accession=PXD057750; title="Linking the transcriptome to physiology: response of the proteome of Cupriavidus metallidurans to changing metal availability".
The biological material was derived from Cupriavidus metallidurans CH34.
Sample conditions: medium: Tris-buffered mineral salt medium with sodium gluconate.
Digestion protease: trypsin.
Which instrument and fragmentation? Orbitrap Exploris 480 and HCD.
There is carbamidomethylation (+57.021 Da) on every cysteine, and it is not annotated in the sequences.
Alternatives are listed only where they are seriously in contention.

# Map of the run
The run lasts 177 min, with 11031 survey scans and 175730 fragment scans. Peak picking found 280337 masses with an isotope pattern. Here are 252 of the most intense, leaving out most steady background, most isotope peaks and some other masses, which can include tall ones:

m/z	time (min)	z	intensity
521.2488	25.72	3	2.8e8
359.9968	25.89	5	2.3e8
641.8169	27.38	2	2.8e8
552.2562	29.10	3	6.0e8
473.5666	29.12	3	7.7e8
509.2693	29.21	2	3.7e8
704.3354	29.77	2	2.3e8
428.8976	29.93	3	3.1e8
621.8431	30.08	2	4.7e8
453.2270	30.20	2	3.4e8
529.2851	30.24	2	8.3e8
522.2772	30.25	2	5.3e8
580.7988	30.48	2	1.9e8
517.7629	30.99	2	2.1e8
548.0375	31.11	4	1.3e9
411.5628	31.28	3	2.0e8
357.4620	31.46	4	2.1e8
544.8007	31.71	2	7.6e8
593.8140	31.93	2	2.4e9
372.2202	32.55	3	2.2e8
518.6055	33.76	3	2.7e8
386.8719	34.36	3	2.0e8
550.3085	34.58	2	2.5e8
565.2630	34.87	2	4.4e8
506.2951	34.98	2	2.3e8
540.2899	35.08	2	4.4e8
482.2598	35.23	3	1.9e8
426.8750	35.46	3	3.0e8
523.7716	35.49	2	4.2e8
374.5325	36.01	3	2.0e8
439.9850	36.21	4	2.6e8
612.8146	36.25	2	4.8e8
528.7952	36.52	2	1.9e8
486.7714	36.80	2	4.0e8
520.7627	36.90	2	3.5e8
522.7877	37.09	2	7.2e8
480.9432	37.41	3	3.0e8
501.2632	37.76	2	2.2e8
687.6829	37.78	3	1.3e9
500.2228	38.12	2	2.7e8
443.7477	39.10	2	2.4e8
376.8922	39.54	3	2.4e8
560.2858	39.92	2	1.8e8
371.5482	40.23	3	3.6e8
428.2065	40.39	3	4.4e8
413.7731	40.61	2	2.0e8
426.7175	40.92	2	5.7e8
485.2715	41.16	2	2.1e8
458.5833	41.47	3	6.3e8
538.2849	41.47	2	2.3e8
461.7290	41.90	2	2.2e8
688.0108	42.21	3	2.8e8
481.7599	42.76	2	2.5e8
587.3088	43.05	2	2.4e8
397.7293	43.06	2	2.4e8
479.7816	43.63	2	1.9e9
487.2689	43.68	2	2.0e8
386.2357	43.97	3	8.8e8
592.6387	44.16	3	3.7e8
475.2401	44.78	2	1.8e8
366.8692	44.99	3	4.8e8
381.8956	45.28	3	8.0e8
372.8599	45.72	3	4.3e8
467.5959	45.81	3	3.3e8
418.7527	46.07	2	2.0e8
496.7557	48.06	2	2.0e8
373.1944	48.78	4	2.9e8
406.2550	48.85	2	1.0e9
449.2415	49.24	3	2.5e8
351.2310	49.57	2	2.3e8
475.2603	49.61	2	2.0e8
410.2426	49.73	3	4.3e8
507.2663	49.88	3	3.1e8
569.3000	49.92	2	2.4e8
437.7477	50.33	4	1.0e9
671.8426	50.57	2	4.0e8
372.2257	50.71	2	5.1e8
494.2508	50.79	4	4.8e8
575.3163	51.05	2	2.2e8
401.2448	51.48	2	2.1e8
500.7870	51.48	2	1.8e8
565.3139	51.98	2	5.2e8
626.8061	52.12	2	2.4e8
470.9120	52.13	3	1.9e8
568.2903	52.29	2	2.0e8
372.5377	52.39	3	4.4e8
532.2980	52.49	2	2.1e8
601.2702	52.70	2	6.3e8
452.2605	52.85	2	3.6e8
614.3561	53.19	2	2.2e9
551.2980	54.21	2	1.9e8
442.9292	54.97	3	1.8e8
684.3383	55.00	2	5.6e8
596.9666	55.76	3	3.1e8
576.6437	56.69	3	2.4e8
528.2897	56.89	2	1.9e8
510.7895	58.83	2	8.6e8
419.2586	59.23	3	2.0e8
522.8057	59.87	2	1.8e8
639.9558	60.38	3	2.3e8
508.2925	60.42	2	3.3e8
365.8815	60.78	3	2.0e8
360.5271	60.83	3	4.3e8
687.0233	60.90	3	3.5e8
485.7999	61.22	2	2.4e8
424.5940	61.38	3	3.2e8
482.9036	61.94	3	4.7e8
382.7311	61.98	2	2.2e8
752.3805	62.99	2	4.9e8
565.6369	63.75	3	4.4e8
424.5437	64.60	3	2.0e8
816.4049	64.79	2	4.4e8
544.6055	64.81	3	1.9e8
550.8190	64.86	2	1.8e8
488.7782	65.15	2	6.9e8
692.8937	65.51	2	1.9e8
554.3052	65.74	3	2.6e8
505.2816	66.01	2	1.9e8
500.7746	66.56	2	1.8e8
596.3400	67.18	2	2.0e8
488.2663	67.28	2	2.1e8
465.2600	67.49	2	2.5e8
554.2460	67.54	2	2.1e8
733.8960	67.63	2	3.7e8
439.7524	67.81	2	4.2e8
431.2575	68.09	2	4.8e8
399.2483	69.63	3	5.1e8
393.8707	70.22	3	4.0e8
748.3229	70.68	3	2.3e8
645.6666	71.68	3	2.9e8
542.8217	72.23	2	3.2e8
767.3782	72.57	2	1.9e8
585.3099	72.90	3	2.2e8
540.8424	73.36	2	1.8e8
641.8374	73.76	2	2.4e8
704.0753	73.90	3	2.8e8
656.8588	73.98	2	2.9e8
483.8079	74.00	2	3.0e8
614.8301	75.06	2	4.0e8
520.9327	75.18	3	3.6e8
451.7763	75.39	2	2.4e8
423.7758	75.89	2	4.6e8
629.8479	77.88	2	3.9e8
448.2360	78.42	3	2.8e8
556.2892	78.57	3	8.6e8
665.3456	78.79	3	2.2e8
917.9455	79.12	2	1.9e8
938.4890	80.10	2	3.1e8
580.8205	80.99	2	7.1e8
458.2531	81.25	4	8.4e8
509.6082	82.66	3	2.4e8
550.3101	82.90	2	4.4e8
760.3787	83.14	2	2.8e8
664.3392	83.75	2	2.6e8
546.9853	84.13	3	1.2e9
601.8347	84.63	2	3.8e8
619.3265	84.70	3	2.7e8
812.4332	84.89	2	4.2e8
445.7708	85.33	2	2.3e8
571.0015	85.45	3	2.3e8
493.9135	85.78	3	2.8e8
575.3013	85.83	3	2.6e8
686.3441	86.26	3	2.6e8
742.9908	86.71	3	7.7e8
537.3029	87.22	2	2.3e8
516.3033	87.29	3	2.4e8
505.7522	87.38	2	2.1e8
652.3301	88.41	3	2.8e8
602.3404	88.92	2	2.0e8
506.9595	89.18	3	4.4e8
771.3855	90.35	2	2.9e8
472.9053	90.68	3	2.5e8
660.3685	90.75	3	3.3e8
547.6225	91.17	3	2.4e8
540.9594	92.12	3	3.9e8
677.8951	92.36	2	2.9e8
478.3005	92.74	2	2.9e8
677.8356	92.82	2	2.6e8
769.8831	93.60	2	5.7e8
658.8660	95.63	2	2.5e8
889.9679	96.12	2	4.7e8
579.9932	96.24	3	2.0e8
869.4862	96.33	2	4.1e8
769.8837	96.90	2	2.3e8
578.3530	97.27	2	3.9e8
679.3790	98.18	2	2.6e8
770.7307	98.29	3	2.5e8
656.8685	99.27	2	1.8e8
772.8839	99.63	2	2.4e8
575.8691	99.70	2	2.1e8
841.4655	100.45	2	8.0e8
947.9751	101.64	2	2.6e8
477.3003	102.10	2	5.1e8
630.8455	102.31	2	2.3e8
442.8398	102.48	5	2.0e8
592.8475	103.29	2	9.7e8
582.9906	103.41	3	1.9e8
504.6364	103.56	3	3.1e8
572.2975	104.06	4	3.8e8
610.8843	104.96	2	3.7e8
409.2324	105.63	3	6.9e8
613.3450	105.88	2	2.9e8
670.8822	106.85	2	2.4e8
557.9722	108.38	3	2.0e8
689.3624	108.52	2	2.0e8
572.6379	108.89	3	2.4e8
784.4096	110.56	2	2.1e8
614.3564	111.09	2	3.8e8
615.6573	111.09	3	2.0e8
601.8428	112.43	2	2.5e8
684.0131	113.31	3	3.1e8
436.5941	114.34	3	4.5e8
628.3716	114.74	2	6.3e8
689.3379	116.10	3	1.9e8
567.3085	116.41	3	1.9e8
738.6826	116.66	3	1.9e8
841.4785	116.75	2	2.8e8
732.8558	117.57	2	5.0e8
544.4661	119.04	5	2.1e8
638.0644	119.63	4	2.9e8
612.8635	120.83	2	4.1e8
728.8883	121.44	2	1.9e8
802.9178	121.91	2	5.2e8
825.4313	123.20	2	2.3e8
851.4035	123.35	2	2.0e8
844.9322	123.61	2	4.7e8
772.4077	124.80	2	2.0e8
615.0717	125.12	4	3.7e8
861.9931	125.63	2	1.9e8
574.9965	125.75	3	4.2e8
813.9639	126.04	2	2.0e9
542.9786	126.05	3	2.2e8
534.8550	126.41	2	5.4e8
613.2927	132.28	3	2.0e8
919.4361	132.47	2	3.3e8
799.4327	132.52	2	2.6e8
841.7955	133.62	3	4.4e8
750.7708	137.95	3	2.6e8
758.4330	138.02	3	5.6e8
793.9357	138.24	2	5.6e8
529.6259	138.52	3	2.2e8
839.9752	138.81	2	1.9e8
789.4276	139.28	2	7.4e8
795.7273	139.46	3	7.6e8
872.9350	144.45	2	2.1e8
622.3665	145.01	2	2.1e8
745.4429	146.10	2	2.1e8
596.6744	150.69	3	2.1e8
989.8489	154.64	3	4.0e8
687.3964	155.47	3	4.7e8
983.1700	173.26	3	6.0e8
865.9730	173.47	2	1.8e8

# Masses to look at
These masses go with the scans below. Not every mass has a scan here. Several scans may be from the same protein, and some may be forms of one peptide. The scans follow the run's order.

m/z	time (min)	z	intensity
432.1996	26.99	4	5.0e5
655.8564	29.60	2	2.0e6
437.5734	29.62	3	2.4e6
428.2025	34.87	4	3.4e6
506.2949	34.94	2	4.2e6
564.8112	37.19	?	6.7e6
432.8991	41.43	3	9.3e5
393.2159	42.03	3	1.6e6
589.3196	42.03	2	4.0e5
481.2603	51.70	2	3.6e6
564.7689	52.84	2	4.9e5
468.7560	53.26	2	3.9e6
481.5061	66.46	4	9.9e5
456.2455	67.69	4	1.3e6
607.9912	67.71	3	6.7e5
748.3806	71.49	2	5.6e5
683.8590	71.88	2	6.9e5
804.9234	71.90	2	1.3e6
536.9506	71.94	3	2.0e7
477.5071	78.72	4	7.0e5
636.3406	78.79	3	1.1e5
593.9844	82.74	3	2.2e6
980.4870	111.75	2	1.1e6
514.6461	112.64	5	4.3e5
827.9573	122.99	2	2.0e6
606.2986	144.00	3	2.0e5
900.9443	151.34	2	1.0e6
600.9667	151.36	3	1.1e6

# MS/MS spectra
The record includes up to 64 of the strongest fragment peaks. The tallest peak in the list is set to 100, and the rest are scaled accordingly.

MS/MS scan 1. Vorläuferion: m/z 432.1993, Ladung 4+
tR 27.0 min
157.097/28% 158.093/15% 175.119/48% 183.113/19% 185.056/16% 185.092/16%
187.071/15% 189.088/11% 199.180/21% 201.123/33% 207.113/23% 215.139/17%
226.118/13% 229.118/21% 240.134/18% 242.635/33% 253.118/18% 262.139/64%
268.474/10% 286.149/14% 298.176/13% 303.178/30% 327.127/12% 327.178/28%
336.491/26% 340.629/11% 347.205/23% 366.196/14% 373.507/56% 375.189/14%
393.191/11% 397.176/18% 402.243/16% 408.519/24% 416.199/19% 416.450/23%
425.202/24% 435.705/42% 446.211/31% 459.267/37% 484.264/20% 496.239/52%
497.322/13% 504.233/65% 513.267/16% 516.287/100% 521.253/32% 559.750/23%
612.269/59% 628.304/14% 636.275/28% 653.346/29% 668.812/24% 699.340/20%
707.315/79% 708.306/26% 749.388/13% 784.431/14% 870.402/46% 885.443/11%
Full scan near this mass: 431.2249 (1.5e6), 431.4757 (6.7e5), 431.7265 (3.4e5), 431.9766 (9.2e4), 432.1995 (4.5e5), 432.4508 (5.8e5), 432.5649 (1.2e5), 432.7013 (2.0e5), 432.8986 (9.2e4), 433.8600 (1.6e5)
Ion assignments: 157.097 GV internal | 158.093 y1-NH3 | 175.119 y1 | 183.113 LS-H2O internal | 201.123 LS internal | 286.149 y2-NH3 | 303.178 y2 | 327.178 y6++ | 336.491 y9+++ | 402.243 y3 | 408.519 y11+++ | 416.199 parent-CH4SO++++ | 416.450 parent-CH4SO++++ isotope | 435.705 y8++ | 446.211 y12+++ | 459.267 y4 | 504.233 y9++ | 516.287 y5 | 559.750 y10-H2O++ | 612.269 y11++ | 653.346 y6 | 668.812 y12++ | 870.402 y8
Possible identities:
#1 M[Oxidation]ELLSEHGCHGGVQR - 99%
Protein: S-formylglutathione hydrolase (frmC, Q1LDX9)

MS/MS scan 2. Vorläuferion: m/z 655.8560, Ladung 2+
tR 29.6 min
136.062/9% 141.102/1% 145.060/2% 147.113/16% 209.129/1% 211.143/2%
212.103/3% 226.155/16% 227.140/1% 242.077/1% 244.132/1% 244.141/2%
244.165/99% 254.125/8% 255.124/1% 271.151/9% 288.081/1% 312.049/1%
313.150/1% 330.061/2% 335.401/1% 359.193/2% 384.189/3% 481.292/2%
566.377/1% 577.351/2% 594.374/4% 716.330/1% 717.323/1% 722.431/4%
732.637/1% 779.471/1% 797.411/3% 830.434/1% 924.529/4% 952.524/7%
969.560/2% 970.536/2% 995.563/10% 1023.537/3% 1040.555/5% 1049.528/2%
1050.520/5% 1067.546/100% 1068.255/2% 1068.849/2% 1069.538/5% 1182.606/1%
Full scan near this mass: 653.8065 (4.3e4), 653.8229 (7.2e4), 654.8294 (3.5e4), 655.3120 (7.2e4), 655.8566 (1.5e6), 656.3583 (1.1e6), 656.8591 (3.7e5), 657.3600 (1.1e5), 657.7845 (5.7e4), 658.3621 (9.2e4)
Ion assignments: 147.113 y1 | 211.143 PL internal | 226.155 y2-H2O | 227.140 y2-NH3 | 244.165 y2 | 254.125 b2-NH3 | 271.151 b2 | 359.193 y3 | 481.292 b4 | 566.377 a5 | 577.351 b5-NH3 | 594.374 b5 | 722.431 b6 | 830.434 y7 | 924.529 a8 | 952.524 b8 | 1023.537 y9-NH3 | 1040.555 y9 | 1049.528 b9-H2O | 1050.520 b9-NH3 | 1067.546 b9
Possible identities:
#1 NRPLLQTEDPK - 99%
Protein: Shikimate kinase (aroK, Q1LI87)

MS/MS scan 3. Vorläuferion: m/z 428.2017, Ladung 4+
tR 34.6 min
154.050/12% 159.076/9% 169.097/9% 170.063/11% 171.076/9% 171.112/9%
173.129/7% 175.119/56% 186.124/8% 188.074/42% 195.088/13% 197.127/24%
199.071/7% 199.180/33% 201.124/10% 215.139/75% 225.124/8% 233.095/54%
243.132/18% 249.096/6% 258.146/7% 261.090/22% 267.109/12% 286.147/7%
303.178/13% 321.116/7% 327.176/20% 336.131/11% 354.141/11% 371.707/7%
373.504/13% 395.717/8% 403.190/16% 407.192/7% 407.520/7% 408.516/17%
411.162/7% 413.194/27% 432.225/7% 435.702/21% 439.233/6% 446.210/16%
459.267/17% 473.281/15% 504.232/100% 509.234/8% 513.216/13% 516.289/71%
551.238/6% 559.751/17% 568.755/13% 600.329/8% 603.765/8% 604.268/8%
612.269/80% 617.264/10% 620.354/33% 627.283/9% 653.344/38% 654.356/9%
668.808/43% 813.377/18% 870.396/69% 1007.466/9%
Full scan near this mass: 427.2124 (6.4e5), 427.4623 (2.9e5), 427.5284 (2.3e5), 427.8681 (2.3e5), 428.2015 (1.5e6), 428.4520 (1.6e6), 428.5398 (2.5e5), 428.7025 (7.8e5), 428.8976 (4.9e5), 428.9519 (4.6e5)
Compared with scan 1, this peptide measures about 15.99 Da lighter. The peaks in common include that scan's y6++, y8, y8++, y9++, y11++, y11+++, y12++ and y12+++.
Ion assignments: 173.129 LS-CO internal | 175.119 y1 | 195.088 HG internal | 201.124 LS internal | 215.139 EL-CO internal | 225.124 EL-H2O internal | 233.095 a2 | 243.132 EL internal | 249.096 EH-H2O internal | 261.090 b2 | 267.109 EH internal | 286.147 y2-NH3 | 303.178 y2 | 327.176 y6++ | 336.131 SEH-H2O internal | 354.141 SEH internal | 407.192 y7++ | 408.516 y11+++ | 411.162 SEHG internal | 435.702 y8++ | 446.210 y12+++ | 459.267 y4 | 504.232 y9++ | 516.289 y5 | 559.751 y10-H2O++ | 568.755 y10++ | 612.269 y11++ | 617.264 b11-H2O++ | 653.344 y6 | 668.808 y12++ | 813.377 y7 | 870.396 y8 | 1007.466 y9
Possible identities:
#1 MELLSEHGCHGGVQR - 99%
Protein: S-formylglutathione hydrolase (frmC, Q1LDX9)

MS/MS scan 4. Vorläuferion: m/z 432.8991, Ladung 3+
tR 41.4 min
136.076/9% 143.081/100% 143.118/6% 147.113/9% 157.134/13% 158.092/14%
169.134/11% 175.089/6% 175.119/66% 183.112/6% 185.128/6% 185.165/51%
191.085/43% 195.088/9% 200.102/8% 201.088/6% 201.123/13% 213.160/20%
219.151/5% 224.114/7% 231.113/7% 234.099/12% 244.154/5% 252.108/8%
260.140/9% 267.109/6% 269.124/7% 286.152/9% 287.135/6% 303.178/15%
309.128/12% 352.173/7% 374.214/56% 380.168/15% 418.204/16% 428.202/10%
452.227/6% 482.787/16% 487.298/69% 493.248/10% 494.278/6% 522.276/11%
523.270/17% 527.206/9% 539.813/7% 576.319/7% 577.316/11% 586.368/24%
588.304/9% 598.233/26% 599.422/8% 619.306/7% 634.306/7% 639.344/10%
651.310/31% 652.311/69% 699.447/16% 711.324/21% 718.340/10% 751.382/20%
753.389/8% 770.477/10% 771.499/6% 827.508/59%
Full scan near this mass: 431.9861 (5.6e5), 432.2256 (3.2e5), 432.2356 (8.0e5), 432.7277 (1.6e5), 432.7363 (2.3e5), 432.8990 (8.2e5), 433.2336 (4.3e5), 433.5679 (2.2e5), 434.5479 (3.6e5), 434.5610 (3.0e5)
Ion assignments: 157.134 AL-CO internal | 158.092 y1-NH3 | 175.119 y1 | 185.128 AL internal | 185.165 LV-CO internal | 191.085 a2 | 195.088 GH internal | 200.102 AQ internal | 213.160 LV internal | 244.154 y4++ | 252.108 GGH internal | 286.152 y2-NH3 | 303.178 y2 | 309.128 GGHG internal | 374.214 y3 | 482.787 y9++ | 487.298 y4 | 527.206 b6 | 539.813 y11++ | 586.368 y5 | 598.233 b7 | 699.447 y6 | 711.324 b8 | 827.508 y8
Possible identities:
#1 SMGGHGALVLAQR - 99%
Protein: S-formylglutathione hydrolase (frmC, Q1LDX9)

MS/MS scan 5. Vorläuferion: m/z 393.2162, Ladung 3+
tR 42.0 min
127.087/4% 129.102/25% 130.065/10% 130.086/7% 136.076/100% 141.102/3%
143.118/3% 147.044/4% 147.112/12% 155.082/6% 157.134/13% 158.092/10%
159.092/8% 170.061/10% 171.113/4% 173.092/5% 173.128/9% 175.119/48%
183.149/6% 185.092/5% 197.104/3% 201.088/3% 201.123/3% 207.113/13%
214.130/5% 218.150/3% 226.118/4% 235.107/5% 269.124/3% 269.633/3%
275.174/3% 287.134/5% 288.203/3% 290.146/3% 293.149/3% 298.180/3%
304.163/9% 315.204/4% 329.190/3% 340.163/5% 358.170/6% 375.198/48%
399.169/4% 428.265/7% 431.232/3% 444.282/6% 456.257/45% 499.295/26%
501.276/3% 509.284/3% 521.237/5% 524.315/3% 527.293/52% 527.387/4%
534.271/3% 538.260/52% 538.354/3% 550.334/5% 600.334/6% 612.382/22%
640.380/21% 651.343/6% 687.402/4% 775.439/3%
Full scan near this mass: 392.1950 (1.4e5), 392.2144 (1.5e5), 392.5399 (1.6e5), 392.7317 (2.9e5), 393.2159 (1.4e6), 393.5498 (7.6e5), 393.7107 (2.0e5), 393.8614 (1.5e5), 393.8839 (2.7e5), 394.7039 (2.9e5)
Ion assignments: 136.076 Y immonium | 158.092 y1-NH3 | 173.092 EA-CO internal | 175.119 y1 | 197.104 b2-NH3 | 201.088 EA internal | 207.113 YA-CO internal | 214.130 b2 | 235.107 YA internal | 269.633 y4++ | 287.134 y2-NH3 | 304.163 y2 | 358.170 y3-NH3 | 375.198 y3 | 428.265 a4 | 456.257 b4 | 499.295 a5 | 509.284 b5-H2O | 521.237 y4-NH3 | 527.293 b5 | 538.260 y4 | 612.382 a6 | 640.380 b6 | 651.343 y5
Possible identities:
#1 GRLEALYAER - 99%
Protein: Shikimate kinase (aroK, Q1LI87)

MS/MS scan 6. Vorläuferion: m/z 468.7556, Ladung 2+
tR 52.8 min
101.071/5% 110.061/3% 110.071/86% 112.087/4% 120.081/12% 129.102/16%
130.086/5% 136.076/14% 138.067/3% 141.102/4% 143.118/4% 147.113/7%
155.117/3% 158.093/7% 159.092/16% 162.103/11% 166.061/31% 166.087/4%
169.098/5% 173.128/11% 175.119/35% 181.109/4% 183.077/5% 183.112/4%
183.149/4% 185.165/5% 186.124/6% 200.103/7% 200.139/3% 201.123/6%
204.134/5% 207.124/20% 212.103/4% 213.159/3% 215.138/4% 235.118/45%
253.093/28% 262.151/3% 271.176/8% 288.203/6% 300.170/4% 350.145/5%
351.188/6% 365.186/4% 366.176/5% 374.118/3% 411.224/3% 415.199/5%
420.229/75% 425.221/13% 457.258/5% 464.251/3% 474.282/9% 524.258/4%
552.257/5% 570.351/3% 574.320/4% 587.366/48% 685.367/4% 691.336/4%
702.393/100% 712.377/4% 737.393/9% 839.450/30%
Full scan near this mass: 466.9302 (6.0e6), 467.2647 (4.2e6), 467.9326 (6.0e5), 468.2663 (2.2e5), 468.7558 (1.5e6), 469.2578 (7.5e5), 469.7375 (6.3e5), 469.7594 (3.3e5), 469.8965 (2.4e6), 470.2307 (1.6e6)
Ion assignments: 110.071 H immonium | 112.087 R-NH3 immonium | 158.093 y1-NH3 | 159.092 W immonium | 175.119 y1 | 207.124 a2 | 235.118 b2 | 253.093 HD internal | 271.176 y2-NH3 | 288.203 y2 | 300.170 LW internal | 350.145 b3 | 366.176 HDL internal | 411.224 y6-H2O++ | 415.199 DLW internal | 420.229 y6++ | 457.258 y3-NH3 | 474.282 y3 | 552.257 HDLW internal | 587.366 y4 | 685.367 y5-NH3 | 702.393 y5 | 839.450 y6
Possible identities:
#1 PHDLWLR - 99%
Protein: Shikimate kinase (aroK, Q1LI87)

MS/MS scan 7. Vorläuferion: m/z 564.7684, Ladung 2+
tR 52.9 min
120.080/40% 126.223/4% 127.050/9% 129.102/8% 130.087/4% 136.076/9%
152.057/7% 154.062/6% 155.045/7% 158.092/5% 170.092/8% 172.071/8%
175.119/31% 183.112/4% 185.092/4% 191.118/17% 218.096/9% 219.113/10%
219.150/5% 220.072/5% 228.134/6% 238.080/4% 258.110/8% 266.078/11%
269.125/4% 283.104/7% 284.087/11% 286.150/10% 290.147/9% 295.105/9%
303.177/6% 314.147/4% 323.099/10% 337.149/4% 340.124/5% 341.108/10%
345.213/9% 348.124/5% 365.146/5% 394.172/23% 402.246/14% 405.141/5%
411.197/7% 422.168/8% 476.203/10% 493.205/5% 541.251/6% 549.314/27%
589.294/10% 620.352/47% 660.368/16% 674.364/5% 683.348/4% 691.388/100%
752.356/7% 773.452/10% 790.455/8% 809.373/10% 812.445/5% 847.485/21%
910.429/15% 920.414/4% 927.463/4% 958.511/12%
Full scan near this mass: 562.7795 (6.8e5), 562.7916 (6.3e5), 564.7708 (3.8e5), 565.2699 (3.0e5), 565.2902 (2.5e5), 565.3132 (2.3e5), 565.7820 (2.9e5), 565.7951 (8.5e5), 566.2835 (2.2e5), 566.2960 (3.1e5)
Ion assignments: 120.080 F immonium | 136.076 Y immonium | 158.092 y1-NH3 | 175.119 y1 | 191.118 a2 | 219.113 b2 | 286.150 y5-H2O++ | 290.147 y2 | 476.203 y4 | 589.294 y5 | 752.356 y6 | 809.373 y7 | 910.429 y8
Possible identities:
#1 AFTGYLGEDR - 99%
Protein: S-formylglutathione hydrolase (frmC, Q1LDX9)

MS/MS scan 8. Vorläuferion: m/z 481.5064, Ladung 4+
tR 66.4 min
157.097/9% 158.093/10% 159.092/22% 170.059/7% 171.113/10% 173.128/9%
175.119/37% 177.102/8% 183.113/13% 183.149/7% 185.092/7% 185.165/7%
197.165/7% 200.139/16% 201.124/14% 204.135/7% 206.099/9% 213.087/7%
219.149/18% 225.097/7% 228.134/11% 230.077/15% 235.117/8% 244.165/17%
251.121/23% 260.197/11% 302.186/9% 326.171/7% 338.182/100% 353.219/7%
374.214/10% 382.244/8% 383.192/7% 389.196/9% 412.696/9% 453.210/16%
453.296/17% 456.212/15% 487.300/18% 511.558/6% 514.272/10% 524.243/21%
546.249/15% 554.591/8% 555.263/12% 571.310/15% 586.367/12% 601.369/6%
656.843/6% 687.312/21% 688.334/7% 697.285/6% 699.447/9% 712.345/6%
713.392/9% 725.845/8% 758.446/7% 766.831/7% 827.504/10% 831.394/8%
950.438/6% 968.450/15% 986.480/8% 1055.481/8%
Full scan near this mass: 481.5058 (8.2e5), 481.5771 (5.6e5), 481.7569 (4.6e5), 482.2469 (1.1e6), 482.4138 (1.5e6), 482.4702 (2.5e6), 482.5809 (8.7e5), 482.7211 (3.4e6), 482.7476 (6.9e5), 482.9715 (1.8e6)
Compared with scan 4, this peptide measures about 626.32 Da heavier. Recurring here: scan 4's y1, y3, y4, y5, y6 and y8.
Ion assignments: 157.097 b2 | 158.093 y1-NH3 | 175.119 y1 | 374.214 y3 | 487.300 y4 | 586.367 y5 | 656.843 y13++ | 699.447 y6 | 827.504 y8
Possible identities:
#1 VGIFGHSM[Oxidation]GGHGALVLAQR - 90%
Protein: S-formylglutathione hydrolase (frmC, Q1LDX9)

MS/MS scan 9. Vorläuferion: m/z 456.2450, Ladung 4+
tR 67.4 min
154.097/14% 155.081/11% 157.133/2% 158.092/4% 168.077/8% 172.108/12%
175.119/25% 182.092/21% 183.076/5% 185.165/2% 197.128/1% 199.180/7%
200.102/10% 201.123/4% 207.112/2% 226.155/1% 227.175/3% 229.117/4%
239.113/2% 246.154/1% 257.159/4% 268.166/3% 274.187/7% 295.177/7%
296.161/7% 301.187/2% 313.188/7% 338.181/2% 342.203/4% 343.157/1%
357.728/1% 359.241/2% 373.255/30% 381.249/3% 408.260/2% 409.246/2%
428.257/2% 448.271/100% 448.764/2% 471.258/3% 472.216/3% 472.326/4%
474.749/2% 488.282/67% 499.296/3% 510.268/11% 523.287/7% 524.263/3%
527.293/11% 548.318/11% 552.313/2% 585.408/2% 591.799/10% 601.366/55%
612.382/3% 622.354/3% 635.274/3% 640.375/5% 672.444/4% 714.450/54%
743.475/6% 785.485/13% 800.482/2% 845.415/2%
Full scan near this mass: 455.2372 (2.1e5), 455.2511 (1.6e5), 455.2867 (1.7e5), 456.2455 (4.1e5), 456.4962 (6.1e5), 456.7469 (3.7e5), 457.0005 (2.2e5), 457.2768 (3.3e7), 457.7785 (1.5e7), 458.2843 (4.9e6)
Against scan 5, this peptide measures about 644.32 Da heavier. Recurring here: scan 5's b5, b6 and y1. Shifted by that mass, divided by the ion's charge: scan 5's y4++ to 591.799 (y9++ here).
Ion assignments: 158.092 y1-NH3 | 175.119 y1 | 338.181 y2 | 474.749 y7++ | 499.296 a5 | 510.268 y8++ | 527.293 b5 | 548.318 y4 | 591.799 y9++ | 612.382 a6 | 640.375 b6
Possible identities:
#1 GRLEALYAERDPLYR - 90%
Protein: Shikimate kinase (aroK, Q1LI87)

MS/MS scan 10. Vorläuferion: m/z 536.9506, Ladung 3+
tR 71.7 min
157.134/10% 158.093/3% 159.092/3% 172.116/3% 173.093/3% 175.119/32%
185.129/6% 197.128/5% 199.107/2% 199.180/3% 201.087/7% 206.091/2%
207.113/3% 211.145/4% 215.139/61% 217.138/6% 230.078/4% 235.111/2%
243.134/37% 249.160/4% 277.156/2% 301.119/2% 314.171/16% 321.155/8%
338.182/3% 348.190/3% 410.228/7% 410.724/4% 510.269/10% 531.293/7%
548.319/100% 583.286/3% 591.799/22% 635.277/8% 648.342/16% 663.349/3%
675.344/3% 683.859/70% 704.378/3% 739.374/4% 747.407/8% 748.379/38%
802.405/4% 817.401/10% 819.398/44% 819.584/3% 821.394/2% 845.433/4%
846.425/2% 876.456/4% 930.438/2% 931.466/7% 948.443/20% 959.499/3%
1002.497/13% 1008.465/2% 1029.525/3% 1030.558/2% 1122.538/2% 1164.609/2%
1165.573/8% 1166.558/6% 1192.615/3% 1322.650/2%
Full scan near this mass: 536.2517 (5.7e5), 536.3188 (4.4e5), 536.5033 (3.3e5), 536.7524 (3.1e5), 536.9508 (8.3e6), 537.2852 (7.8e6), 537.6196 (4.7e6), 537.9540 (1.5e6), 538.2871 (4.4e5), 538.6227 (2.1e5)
Compared with scan 9, the neutral mass is about 213.12 Da lighter. The peaks in common include that scan's y1, y2, y4, y8++ and y9++. Moved by the same mass: that scan's b5 to 314.171 (b3 here).
Ion assignments: 157.134 AL-CO internal | 158.093 y1-NH3 | 173.093 EA-CO internal | 175.119 y1 | 185.129 AL internal | 201.087 EA internal | 211.145 PL internal | 215.139 a2 | 243.134 b2 | 249.160 LY-CO internal | 277.156 LY internal | 314.171 b3 | 321.155 y2-NH3 | 338.182 y2 | 348.190 ALY internal | 410.228 y6++ | 510.269 y8++ | 531.293 y4-NH3 | 548.319 y4 | 583.286 y9-NH3++ | 591.799 y9++ | 648.342 y10++ | 663.349 y5 | 675.344 y11-NH3++ | 683.859 y11++ | 739.374 y12-H2O++ | 748.379 y12++ | 931.466 y7-NH3 | 1002.497 y8-NH3 | 1165.573 y9-NH3
Possible identities:
#1 LEALYAERDPLYR - 99%
Protein: Shikimate kinase (aroK, Q1LI87)

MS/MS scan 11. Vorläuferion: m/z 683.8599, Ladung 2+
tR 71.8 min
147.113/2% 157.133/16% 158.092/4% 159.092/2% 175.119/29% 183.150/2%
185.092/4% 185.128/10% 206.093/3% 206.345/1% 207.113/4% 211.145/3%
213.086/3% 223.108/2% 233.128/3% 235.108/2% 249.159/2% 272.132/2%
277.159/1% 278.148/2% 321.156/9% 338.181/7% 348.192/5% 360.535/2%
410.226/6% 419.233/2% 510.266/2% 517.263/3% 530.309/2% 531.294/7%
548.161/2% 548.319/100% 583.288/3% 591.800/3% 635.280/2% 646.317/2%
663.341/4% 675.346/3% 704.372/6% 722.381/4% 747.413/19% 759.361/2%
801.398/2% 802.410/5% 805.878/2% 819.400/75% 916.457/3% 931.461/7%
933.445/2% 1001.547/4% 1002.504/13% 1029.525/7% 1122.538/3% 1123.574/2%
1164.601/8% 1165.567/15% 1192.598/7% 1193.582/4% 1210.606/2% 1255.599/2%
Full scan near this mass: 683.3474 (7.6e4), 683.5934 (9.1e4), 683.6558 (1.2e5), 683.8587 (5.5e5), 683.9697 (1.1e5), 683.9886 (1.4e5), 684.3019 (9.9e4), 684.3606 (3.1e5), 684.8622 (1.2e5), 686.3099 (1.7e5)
Against scan 10, the neutral mass is about 242.12 Da lighter. Shared peaks include that scan's y1, y2, y4, y5, y6++, y8++ and y9++.
Ion assignments: 157.133 a2 | 158.092 y1-NH3 | 175.119 y1 | 183.150 PL-CO internal | 185.092 DP-CO internal | 185.128 b2 | 207.113 YA-CO internal | 211.145 PL internal | 213.086 DP internal | 235.108 YA internal | 321.156 y2-NH3 | 338.181 y2 | 348.192 b3 | 410.226 y6++ | 419.233 b4 | 510.266 y8++ | 530.309 y4-H2O | 531.294 y4-NH3 | 548.319 y4 | 583.288 y9-NH3++ | 591.800 y9++ | 646.317 y5-NH3 | 663.341 y5 | 675.346 parent-NH3++ | 704.372 b6 | 801.398 b7-H2O | 802.410 y6-NH3 | 819.400 b7 | 916.457 b8 | 931.461 y7-NH3 | 1002.504 y8-NH3 | 1029.525 b9 | 1164.601 a10 | 1165.567 y9-NH3 | 1192.598 b10
Possible identities:
#1 ALYAERDPLYR - 99%
Protein: Shikimate kinase (aroK, Q1LI87)

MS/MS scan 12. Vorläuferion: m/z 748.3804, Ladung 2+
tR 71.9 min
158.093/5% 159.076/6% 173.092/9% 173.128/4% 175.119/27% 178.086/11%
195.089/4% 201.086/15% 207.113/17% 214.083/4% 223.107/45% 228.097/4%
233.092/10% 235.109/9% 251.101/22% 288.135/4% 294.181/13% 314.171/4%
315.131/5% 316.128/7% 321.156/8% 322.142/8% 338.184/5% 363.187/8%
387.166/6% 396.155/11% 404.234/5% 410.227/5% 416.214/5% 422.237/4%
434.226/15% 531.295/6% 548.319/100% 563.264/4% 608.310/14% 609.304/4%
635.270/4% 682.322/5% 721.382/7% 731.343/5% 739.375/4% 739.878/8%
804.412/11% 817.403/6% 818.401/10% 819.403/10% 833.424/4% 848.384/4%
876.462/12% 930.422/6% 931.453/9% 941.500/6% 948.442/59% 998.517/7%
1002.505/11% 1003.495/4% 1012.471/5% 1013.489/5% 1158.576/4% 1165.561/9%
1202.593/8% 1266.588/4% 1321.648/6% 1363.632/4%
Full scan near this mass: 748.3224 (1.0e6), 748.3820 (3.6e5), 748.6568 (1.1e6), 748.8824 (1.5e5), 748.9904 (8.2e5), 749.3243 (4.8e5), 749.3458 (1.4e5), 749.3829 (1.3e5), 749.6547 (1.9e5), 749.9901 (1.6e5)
Against scan 10, the neutral mass is about 113.08 Da lighter. Shared peaks include that scan's y1, y2, y4 and y6++. Shifted by that mass: scan 10's b3 to 201.086 (b2 here).
Ion assignments: 158.093 y1-NH3 | 173.092 a2 | 175.119 y1 | 201.086 b2 | 207.113 YA-CO internal | 235.109 YA internal | 314.171 b3 | 321.156 y2-NH3 | 338.184 y2 | 410.227 y6++ | 531.295 y4-NH3 | 548.319 y4 | 739.375 parent-H2O++ | 739.878 parent-NH3++ | 833.424 b7 | 930.422 b8-H2O | 931.453 y7-NH3 | 948.442 b8 | 1002.505 y8-NH3 | 1158.576 b10 | 1165.561 y9-NH3 | 1321.648 b11
Possible identities:
#1 EALYAERDPLYR - 99%
Protein: Shikimate kinase (aroK, Q1LI87)

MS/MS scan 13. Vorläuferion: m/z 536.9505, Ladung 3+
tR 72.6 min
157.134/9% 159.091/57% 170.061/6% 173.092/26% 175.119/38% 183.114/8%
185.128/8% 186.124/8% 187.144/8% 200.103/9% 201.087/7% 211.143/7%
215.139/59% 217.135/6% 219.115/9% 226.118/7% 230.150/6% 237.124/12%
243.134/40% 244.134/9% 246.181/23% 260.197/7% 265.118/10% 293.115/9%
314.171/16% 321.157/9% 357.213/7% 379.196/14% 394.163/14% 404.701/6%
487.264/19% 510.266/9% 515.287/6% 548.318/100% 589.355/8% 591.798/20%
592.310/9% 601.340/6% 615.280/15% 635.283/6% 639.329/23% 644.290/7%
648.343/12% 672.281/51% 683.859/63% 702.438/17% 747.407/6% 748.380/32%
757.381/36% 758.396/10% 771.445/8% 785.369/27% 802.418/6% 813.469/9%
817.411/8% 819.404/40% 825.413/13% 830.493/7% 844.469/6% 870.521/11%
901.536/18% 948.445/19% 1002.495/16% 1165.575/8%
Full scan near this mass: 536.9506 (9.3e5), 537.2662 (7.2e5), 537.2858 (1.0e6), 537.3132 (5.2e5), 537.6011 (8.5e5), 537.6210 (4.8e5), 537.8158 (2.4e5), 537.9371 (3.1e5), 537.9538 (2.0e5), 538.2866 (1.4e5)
Same precursor as scan 10. Shared peaks include that scan's b3, y1, y4, y8++, y9++, y10++, y11++ and y12++.
Ion assignments: 157.134 AL-CO internal | 173.092 EA-CO internal | 175.119 y1 | 185.128 AL internal | 201.087 EA internal | 211.143 PL internal | 215.139 a2 | 243.134 b2 | 314.171 b3 | 321.157 y2-NH3 | 510.266 y8++ | 548.318 y4 | 591.798 y9++ | 639.329 y10-H2O++ | 648.343 y10++ | 683.859 y11++ | 748.380 y12++ | 802.418 y6-NH3 | 1002.495 y8-NH3
Possible identities:
#1 LEALYAERDPLYR - 99%
Protein: Shikimate kinase (aroK, Q1LI87)

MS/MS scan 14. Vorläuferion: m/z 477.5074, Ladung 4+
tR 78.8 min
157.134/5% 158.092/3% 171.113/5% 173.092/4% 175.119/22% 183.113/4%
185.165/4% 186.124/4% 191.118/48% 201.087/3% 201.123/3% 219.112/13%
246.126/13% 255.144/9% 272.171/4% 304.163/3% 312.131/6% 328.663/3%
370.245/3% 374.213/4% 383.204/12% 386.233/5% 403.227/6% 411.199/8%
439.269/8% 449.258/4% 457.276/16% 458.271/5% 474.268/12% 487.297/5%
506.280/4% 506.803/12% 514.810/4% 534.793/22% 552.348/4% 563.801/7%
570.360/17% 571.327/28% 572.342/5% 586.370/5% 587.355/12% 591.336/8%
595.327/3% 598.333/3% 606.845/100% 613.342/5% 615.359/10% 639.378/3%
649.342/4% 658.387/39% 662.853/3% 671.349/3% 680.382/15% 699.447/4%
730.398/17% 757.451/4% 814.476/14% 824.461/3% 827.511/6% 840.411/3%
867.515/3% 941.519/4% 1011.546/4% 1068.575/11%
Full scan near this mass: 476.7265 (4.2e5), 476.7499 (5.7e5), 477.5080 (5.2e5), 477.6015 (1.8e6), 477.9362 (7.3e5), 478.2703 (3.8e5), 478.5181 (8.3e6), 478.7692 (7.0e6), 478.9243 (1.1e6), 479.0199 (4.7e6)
Against scan 8, this peptide measures about 16.00 Da lighter. The peaks in common include scan 8's y1, y3, y4, y5, y6 and y8.
Ion assignments: 158.092 y1-NH3 | 175.119 y1 | 374.213 y3 | 474.268 b5 | 487.297 y4 | 586.370 y5 | 699.447 y6 | 827.511 y8
Possible identities:
#1 VGIFGHSMGGHGALVLAQR - 90%
Protein: S-formylglutathione hydrolase (frmC, Q1LDX9)

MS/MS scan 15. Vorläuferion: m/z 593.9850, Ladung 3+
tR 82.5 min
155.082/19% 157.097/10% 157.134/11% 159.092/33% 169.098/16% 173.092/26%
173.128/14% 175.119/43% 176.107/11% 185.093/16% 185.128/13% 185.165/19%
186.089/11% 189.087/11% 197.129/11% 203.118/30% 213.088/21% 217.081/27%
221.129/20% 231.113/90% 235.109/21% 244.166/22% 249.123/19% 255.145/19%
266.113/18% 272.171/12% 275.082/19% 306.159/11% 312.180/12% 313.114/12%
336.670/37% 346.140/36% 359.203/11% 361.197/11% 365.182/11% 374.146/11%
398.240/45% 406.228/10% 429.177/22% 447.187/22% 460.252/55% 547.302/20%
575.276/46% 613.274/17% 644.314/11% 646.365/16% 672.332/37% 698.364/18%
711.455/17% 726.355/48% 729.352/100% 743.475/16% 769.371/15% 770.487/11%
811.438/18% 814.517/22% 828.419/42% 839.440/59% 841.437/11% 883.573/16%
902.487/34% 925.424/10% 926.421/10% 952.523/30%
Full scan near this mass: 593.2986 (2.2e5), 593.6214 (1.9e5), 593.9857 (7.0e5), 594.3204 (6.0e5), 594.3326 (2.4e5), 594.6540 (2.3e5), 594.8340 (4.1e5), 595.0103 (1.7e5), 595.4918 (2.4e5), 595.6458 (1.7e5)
Ion assignments: 175.119 y1 | 255.145 y2-NH3 | 272.171 y2 | 336.670 y6++ | 359.203 y3 | 365.182 y7++ | 460.252 y4 | 575.276 y5 | 613.274 b6 | 672.332 y6 | 698.364 a7 | 726.355 b7 | 729.352 y7 | 828.419 y8 | 839.440 b8 | 952.523 b9
Possible identities:
#1 FAAEHGLILVGPDTSPR - 99%
Protein: S-formylglutathione hydrolase (frmC, Q1LDX9)

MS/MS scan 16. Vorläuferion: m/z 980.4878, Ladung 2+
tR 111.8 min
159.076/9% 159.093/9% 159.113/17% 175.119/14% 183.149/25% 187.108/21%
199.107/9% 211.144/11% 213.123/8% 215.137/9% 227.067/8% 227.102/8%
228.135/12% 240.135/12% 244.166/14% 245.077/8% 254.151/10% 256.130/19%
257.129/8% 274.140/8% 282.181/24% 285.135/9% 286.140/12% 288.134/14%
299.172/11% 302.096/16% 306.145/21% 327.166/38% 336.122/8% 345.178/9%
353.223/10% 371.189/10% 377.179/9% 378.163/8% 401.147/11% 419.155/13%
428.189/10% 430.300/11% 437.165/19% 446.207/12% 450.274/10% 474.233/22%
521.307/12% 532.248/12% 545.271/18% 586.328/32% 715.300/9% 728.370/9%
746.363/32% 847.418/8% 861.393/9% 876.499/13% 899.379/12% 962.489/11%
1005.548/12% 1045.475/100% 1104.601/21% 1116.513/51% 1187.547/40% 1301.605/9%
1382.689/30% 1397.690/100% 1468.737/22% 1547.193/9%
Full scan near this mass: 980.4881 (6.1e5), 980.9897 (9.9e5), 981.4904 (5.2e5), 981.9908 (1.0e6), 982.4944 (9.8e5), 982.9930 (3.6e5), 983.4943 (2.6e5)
Ion assignments: 159.076 SA internal | 159.093 W immonium | 159.113 a2 | 183.149 PI-CO internal | 187.108 b2 | 211.144 PI internal | 240.135 AAP internal | 256.130 b3-H2O | 274.140 b3 | 282.181 API internal | 288.134 SAF-H2O internal | 306.145 SAF internal | 327.166 b4-H2O | 345.178 b4 | 377.179 SAFA internal | 450.274 PIAAP internal | 474.233 b5-H2O | 545.271 b6-H2O | 586.328 y5 | 746.363 y6 | 861.393 y7 | 1045.475 y9 | 1116.513 y10 | 1187.547 y11 | 1397.690 y13 | 1468.737 y14
Possible identities:
#1 SVSAFAPIAAPSDCPWGVK - 99%
Protein: S-formylglutathione hydrolase (frmC, Q1LDX9)

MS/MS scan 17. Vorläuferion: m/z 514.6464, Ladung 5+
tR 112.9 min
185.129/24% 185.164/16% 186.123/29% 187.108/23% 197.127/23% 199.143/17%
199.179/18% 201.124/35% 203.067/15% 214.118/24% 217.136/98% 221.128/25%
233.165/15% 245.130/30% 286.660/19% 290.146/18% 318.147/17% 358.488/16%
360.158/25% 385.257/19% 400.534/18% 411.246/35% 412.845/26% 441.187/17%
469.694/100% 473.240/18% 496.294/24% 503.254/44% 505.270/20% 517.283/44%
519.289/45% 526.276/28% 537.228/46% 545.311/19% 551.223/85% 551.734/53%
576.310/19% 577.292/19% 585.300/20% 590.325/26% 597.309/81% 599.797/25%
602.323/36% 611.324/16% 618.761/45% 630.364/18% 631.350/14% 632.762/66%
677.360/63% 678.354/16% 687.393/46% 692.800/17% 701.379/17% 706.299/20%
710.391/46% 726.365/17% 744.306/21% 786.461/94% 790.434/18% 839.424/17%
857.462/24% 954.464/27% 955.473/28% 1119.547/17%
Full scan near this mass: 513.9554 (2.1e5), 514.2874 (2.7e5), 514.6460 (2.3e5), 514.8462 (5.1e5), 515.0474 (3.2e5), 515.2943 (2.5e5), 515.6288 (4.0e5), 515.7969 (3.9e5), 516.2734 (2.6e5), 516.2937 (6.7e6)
Ion assignments: 411.246 y3 | 441.187 b7++ | 469.694 b8++ | 526.276 y4 | 551.223 b9++ | 597.309 y5 | 632.762 b10++ | 706.299 b11++ | 710.391 y6 | 726.365 y12-NH3++ | 744.306 b6 | 857.462 y7
Possible identities:
#1 RHDGYDHGYYFISTFIADHVR - 99%
Protein: S-formylglutathione hydrolase (frmC, Q1LDX9)

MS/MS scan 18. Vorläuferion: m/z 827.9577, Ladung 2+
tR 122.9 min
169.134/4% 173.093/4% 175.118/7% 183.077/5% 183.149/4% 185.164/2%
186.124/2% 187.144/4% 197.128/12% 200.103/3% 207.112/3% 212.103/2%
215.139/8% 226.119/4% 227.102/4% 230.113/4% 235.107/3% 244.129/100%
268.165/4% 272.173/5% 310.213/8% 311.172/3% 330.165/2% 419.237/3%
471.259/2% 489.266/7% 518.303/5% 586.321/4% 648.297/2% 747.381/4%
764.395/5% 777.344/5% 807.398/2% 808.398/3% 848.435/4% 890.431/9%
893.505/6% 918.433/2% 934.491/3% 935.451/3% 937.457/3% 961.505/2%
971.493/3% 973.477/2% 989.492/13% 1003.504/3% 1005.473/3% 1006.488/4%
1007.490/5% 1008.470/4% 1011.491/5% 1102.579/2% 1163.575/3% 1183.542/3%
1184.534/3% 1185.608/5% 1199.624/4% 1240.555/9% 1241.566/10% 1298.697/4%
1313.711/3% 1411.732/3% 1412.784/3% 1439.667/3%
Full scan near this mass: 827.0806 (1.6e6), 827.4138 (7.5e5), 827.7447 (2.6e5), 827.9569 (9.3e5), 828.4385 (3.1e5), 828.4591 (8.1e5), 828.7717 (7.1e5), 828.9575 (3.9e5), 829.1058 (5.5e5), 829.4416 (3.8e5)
Ion assignments: none
Possible identities: no reliable match

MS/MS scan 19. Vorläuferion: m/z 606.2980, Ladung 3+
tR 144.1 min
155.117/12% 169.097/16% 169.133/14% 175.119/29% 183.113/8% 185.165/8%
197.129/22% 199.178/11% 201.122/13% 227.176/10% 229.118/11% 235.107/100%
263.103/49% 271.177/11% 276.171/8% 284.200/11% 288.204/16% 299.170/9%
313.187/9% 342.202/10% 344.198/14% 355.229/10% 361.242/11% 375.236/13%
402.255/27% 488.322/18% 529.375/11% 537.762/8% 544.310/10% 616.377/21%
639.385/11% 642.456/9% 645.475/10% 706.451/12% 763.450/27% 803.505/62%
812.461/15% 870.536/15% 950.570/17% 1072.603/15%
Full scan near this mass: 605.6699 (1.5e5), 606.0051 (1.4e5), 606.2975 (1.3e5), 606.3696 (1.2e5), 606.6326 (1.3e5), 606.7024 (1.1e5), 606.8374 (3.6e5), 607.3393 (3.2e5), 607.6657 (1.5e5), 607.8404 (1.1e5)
Ion assignments: 175.119 y1 | 276.171 y2 | 375.236 y3 | 488.322 y4 | 616.377 y5 | 763.450 y6
Possible identities:
#1 M[Oxidation]ESYVADELFQLVTR - 90%
Protein: S-formylglutathione hydrolase (frmC, Q1LDX9)

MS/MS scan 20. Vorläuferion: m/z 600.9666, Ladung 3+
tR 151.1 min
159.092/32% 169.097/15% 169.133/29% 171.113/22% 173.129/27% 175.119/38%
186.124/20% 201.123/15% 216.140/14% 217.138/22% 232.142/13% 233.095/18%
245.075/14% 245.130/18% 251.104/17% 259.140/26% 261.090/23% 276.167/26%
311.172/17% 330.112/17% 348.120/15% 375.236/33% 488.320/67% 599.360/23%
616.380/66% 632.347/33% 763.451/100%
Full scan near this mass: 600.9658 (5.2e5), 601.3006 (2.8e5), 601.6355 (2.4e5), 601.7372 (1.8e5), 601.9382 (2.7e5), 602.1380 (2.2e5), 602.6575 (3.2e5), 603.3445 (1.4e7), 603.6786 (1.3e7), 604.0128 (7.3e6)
Compared with scan 19, the neutral mass is about 15.99 Da lighter. The peaks in common include that scan's y1, y2, y3, y4, y5 and y6.
Ion assignments: 171.113 VA internal | 173.129 VT-CO internal | 175.119 y1 | 201.123 VT internal | 233.095 a2 | 245.075 DE internal | 251.104 SY internal | 259.140 y2-NH3 | 261.090 b2 | 276.167 y2 | 330.112 b3-H2O | 348.120 b3 | 375.236 y3 | 488.320 y4 | 616.380 y5 | 763.451 y6
Possible identities:
#1 MESYVADELFQLVTR - 99%
Protein: S-formylglutathione hydrolase (frmC, Q1LDX9)

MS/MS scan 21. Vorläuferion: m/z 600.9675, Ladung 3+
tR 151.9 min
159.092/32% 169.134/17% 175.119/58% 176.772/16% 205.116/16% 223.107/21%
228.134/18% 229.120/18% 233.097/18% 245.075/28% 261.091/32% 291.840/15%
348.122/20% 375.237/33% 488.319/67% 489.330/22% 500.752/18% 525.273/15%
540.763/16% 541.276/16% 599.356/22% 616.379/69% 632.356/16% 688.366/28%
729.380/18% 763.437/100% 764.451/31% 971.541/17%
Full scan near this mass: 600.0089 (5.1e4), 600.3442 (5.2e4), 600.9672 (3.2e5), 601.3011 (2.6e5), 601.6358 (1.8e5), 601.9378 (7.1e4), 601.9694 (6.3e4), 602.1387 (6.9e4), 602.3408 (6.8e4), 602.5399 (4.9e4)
The same precursor as scan 20. Shared peaks include scan 20's b2, b3, y1, y3, y4, y5 and y6.
Ion assignments: 175.119 y1 | 233.097 a2 | 245.075 DE internal | 261.091 b2 | 348.122 b3 | 375.237 y3 | 488.319 y4 | 599.356 y5-NH3 | 616.379 y5 | 763.437 y6
Possible identities:
#1 MESYVADELFQLVTR - 99%
Protein: S-formylglutathione hydrolase (frmC, Q1LDX9)

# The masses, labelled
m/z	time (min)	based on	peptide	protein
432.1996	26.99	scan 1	M[Oxidation]ELLSEHGCHGGVQR	frmC
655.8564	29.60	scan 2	NRPLLQTEDPK	aroK
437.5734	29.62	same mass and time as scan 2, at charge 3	NRPLLQTEDPK	aroK
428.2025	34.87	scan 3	MELLSEHGCHGGVQR	frmC
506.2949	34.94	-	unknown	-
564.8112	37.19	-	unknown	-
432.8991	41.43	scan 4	SMGGHGALVLAQR	frmC
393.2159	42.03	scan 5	GRLEALYAER	aroK
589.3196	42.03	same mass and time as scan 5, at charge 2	GRLEALYAER	aroK
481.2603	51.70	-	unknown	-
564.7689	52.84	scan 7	AFTGYLGEDR	frmC
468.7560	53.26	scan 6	PHDLWLR	aroK
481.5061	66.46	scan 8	VGIFGHSM[Oxidation]GGHGALVLAQR	frmC
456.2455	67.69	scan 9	GRLEALYAERDPLYR	aroK
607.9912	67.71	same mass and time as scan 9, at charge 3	GRLEALYAERDPLYR	aroK
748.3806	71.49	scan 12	EALYAERDPLYR	aroK
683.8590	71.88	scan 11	ALYAERDPLYR	aroK
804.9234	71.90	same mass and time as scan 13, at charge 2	LEALYAERDPLYR	aroK
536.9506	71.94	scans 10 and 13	LEALYAERDPLYR	aroK
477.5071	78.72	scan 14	VGIFGHSMGGHGALVLAQR	frmC
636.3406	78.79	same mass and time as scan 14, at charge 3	VGIFGHSMGGHGALVLAQR	frmC
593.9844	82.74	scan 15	FAAEHGLILVGPDTSPR	frmC
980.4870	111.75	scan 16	SVSAFAPIAAPSDCPWGVK	frmC
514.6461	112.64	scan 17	RHDGYDHGYYFISTFIADHVR	frmC
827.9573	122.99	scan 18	unknown	-
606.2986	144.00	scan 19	M[Oxidation]ESYVADELFQLVTR	frmC
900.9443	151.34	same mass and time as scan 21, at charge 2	MESYVADELFQLVTR	frmC
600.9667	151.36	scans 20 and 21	MESYVADELFQLVTR	frmC

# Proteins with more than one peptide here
- Scans 1, 3, 4, 7, 8, 14, 15, 16, 17, 19, 20 and 21: 8 peptides of S-formylglutathione hydrolase (frmC, Q1LDX9). These scans cover residues 1-15, 71-87, 121-135, 144-162, 169-197 and 256-276 of its 282 residues.
- Scans 2, 5, 6, 9, 10, 11, 12 and 13: 7 peptides of Shikimate kinase (aroK, Q1LI87). These scans cover residues 138-144 and 150-175 of its 229 residues.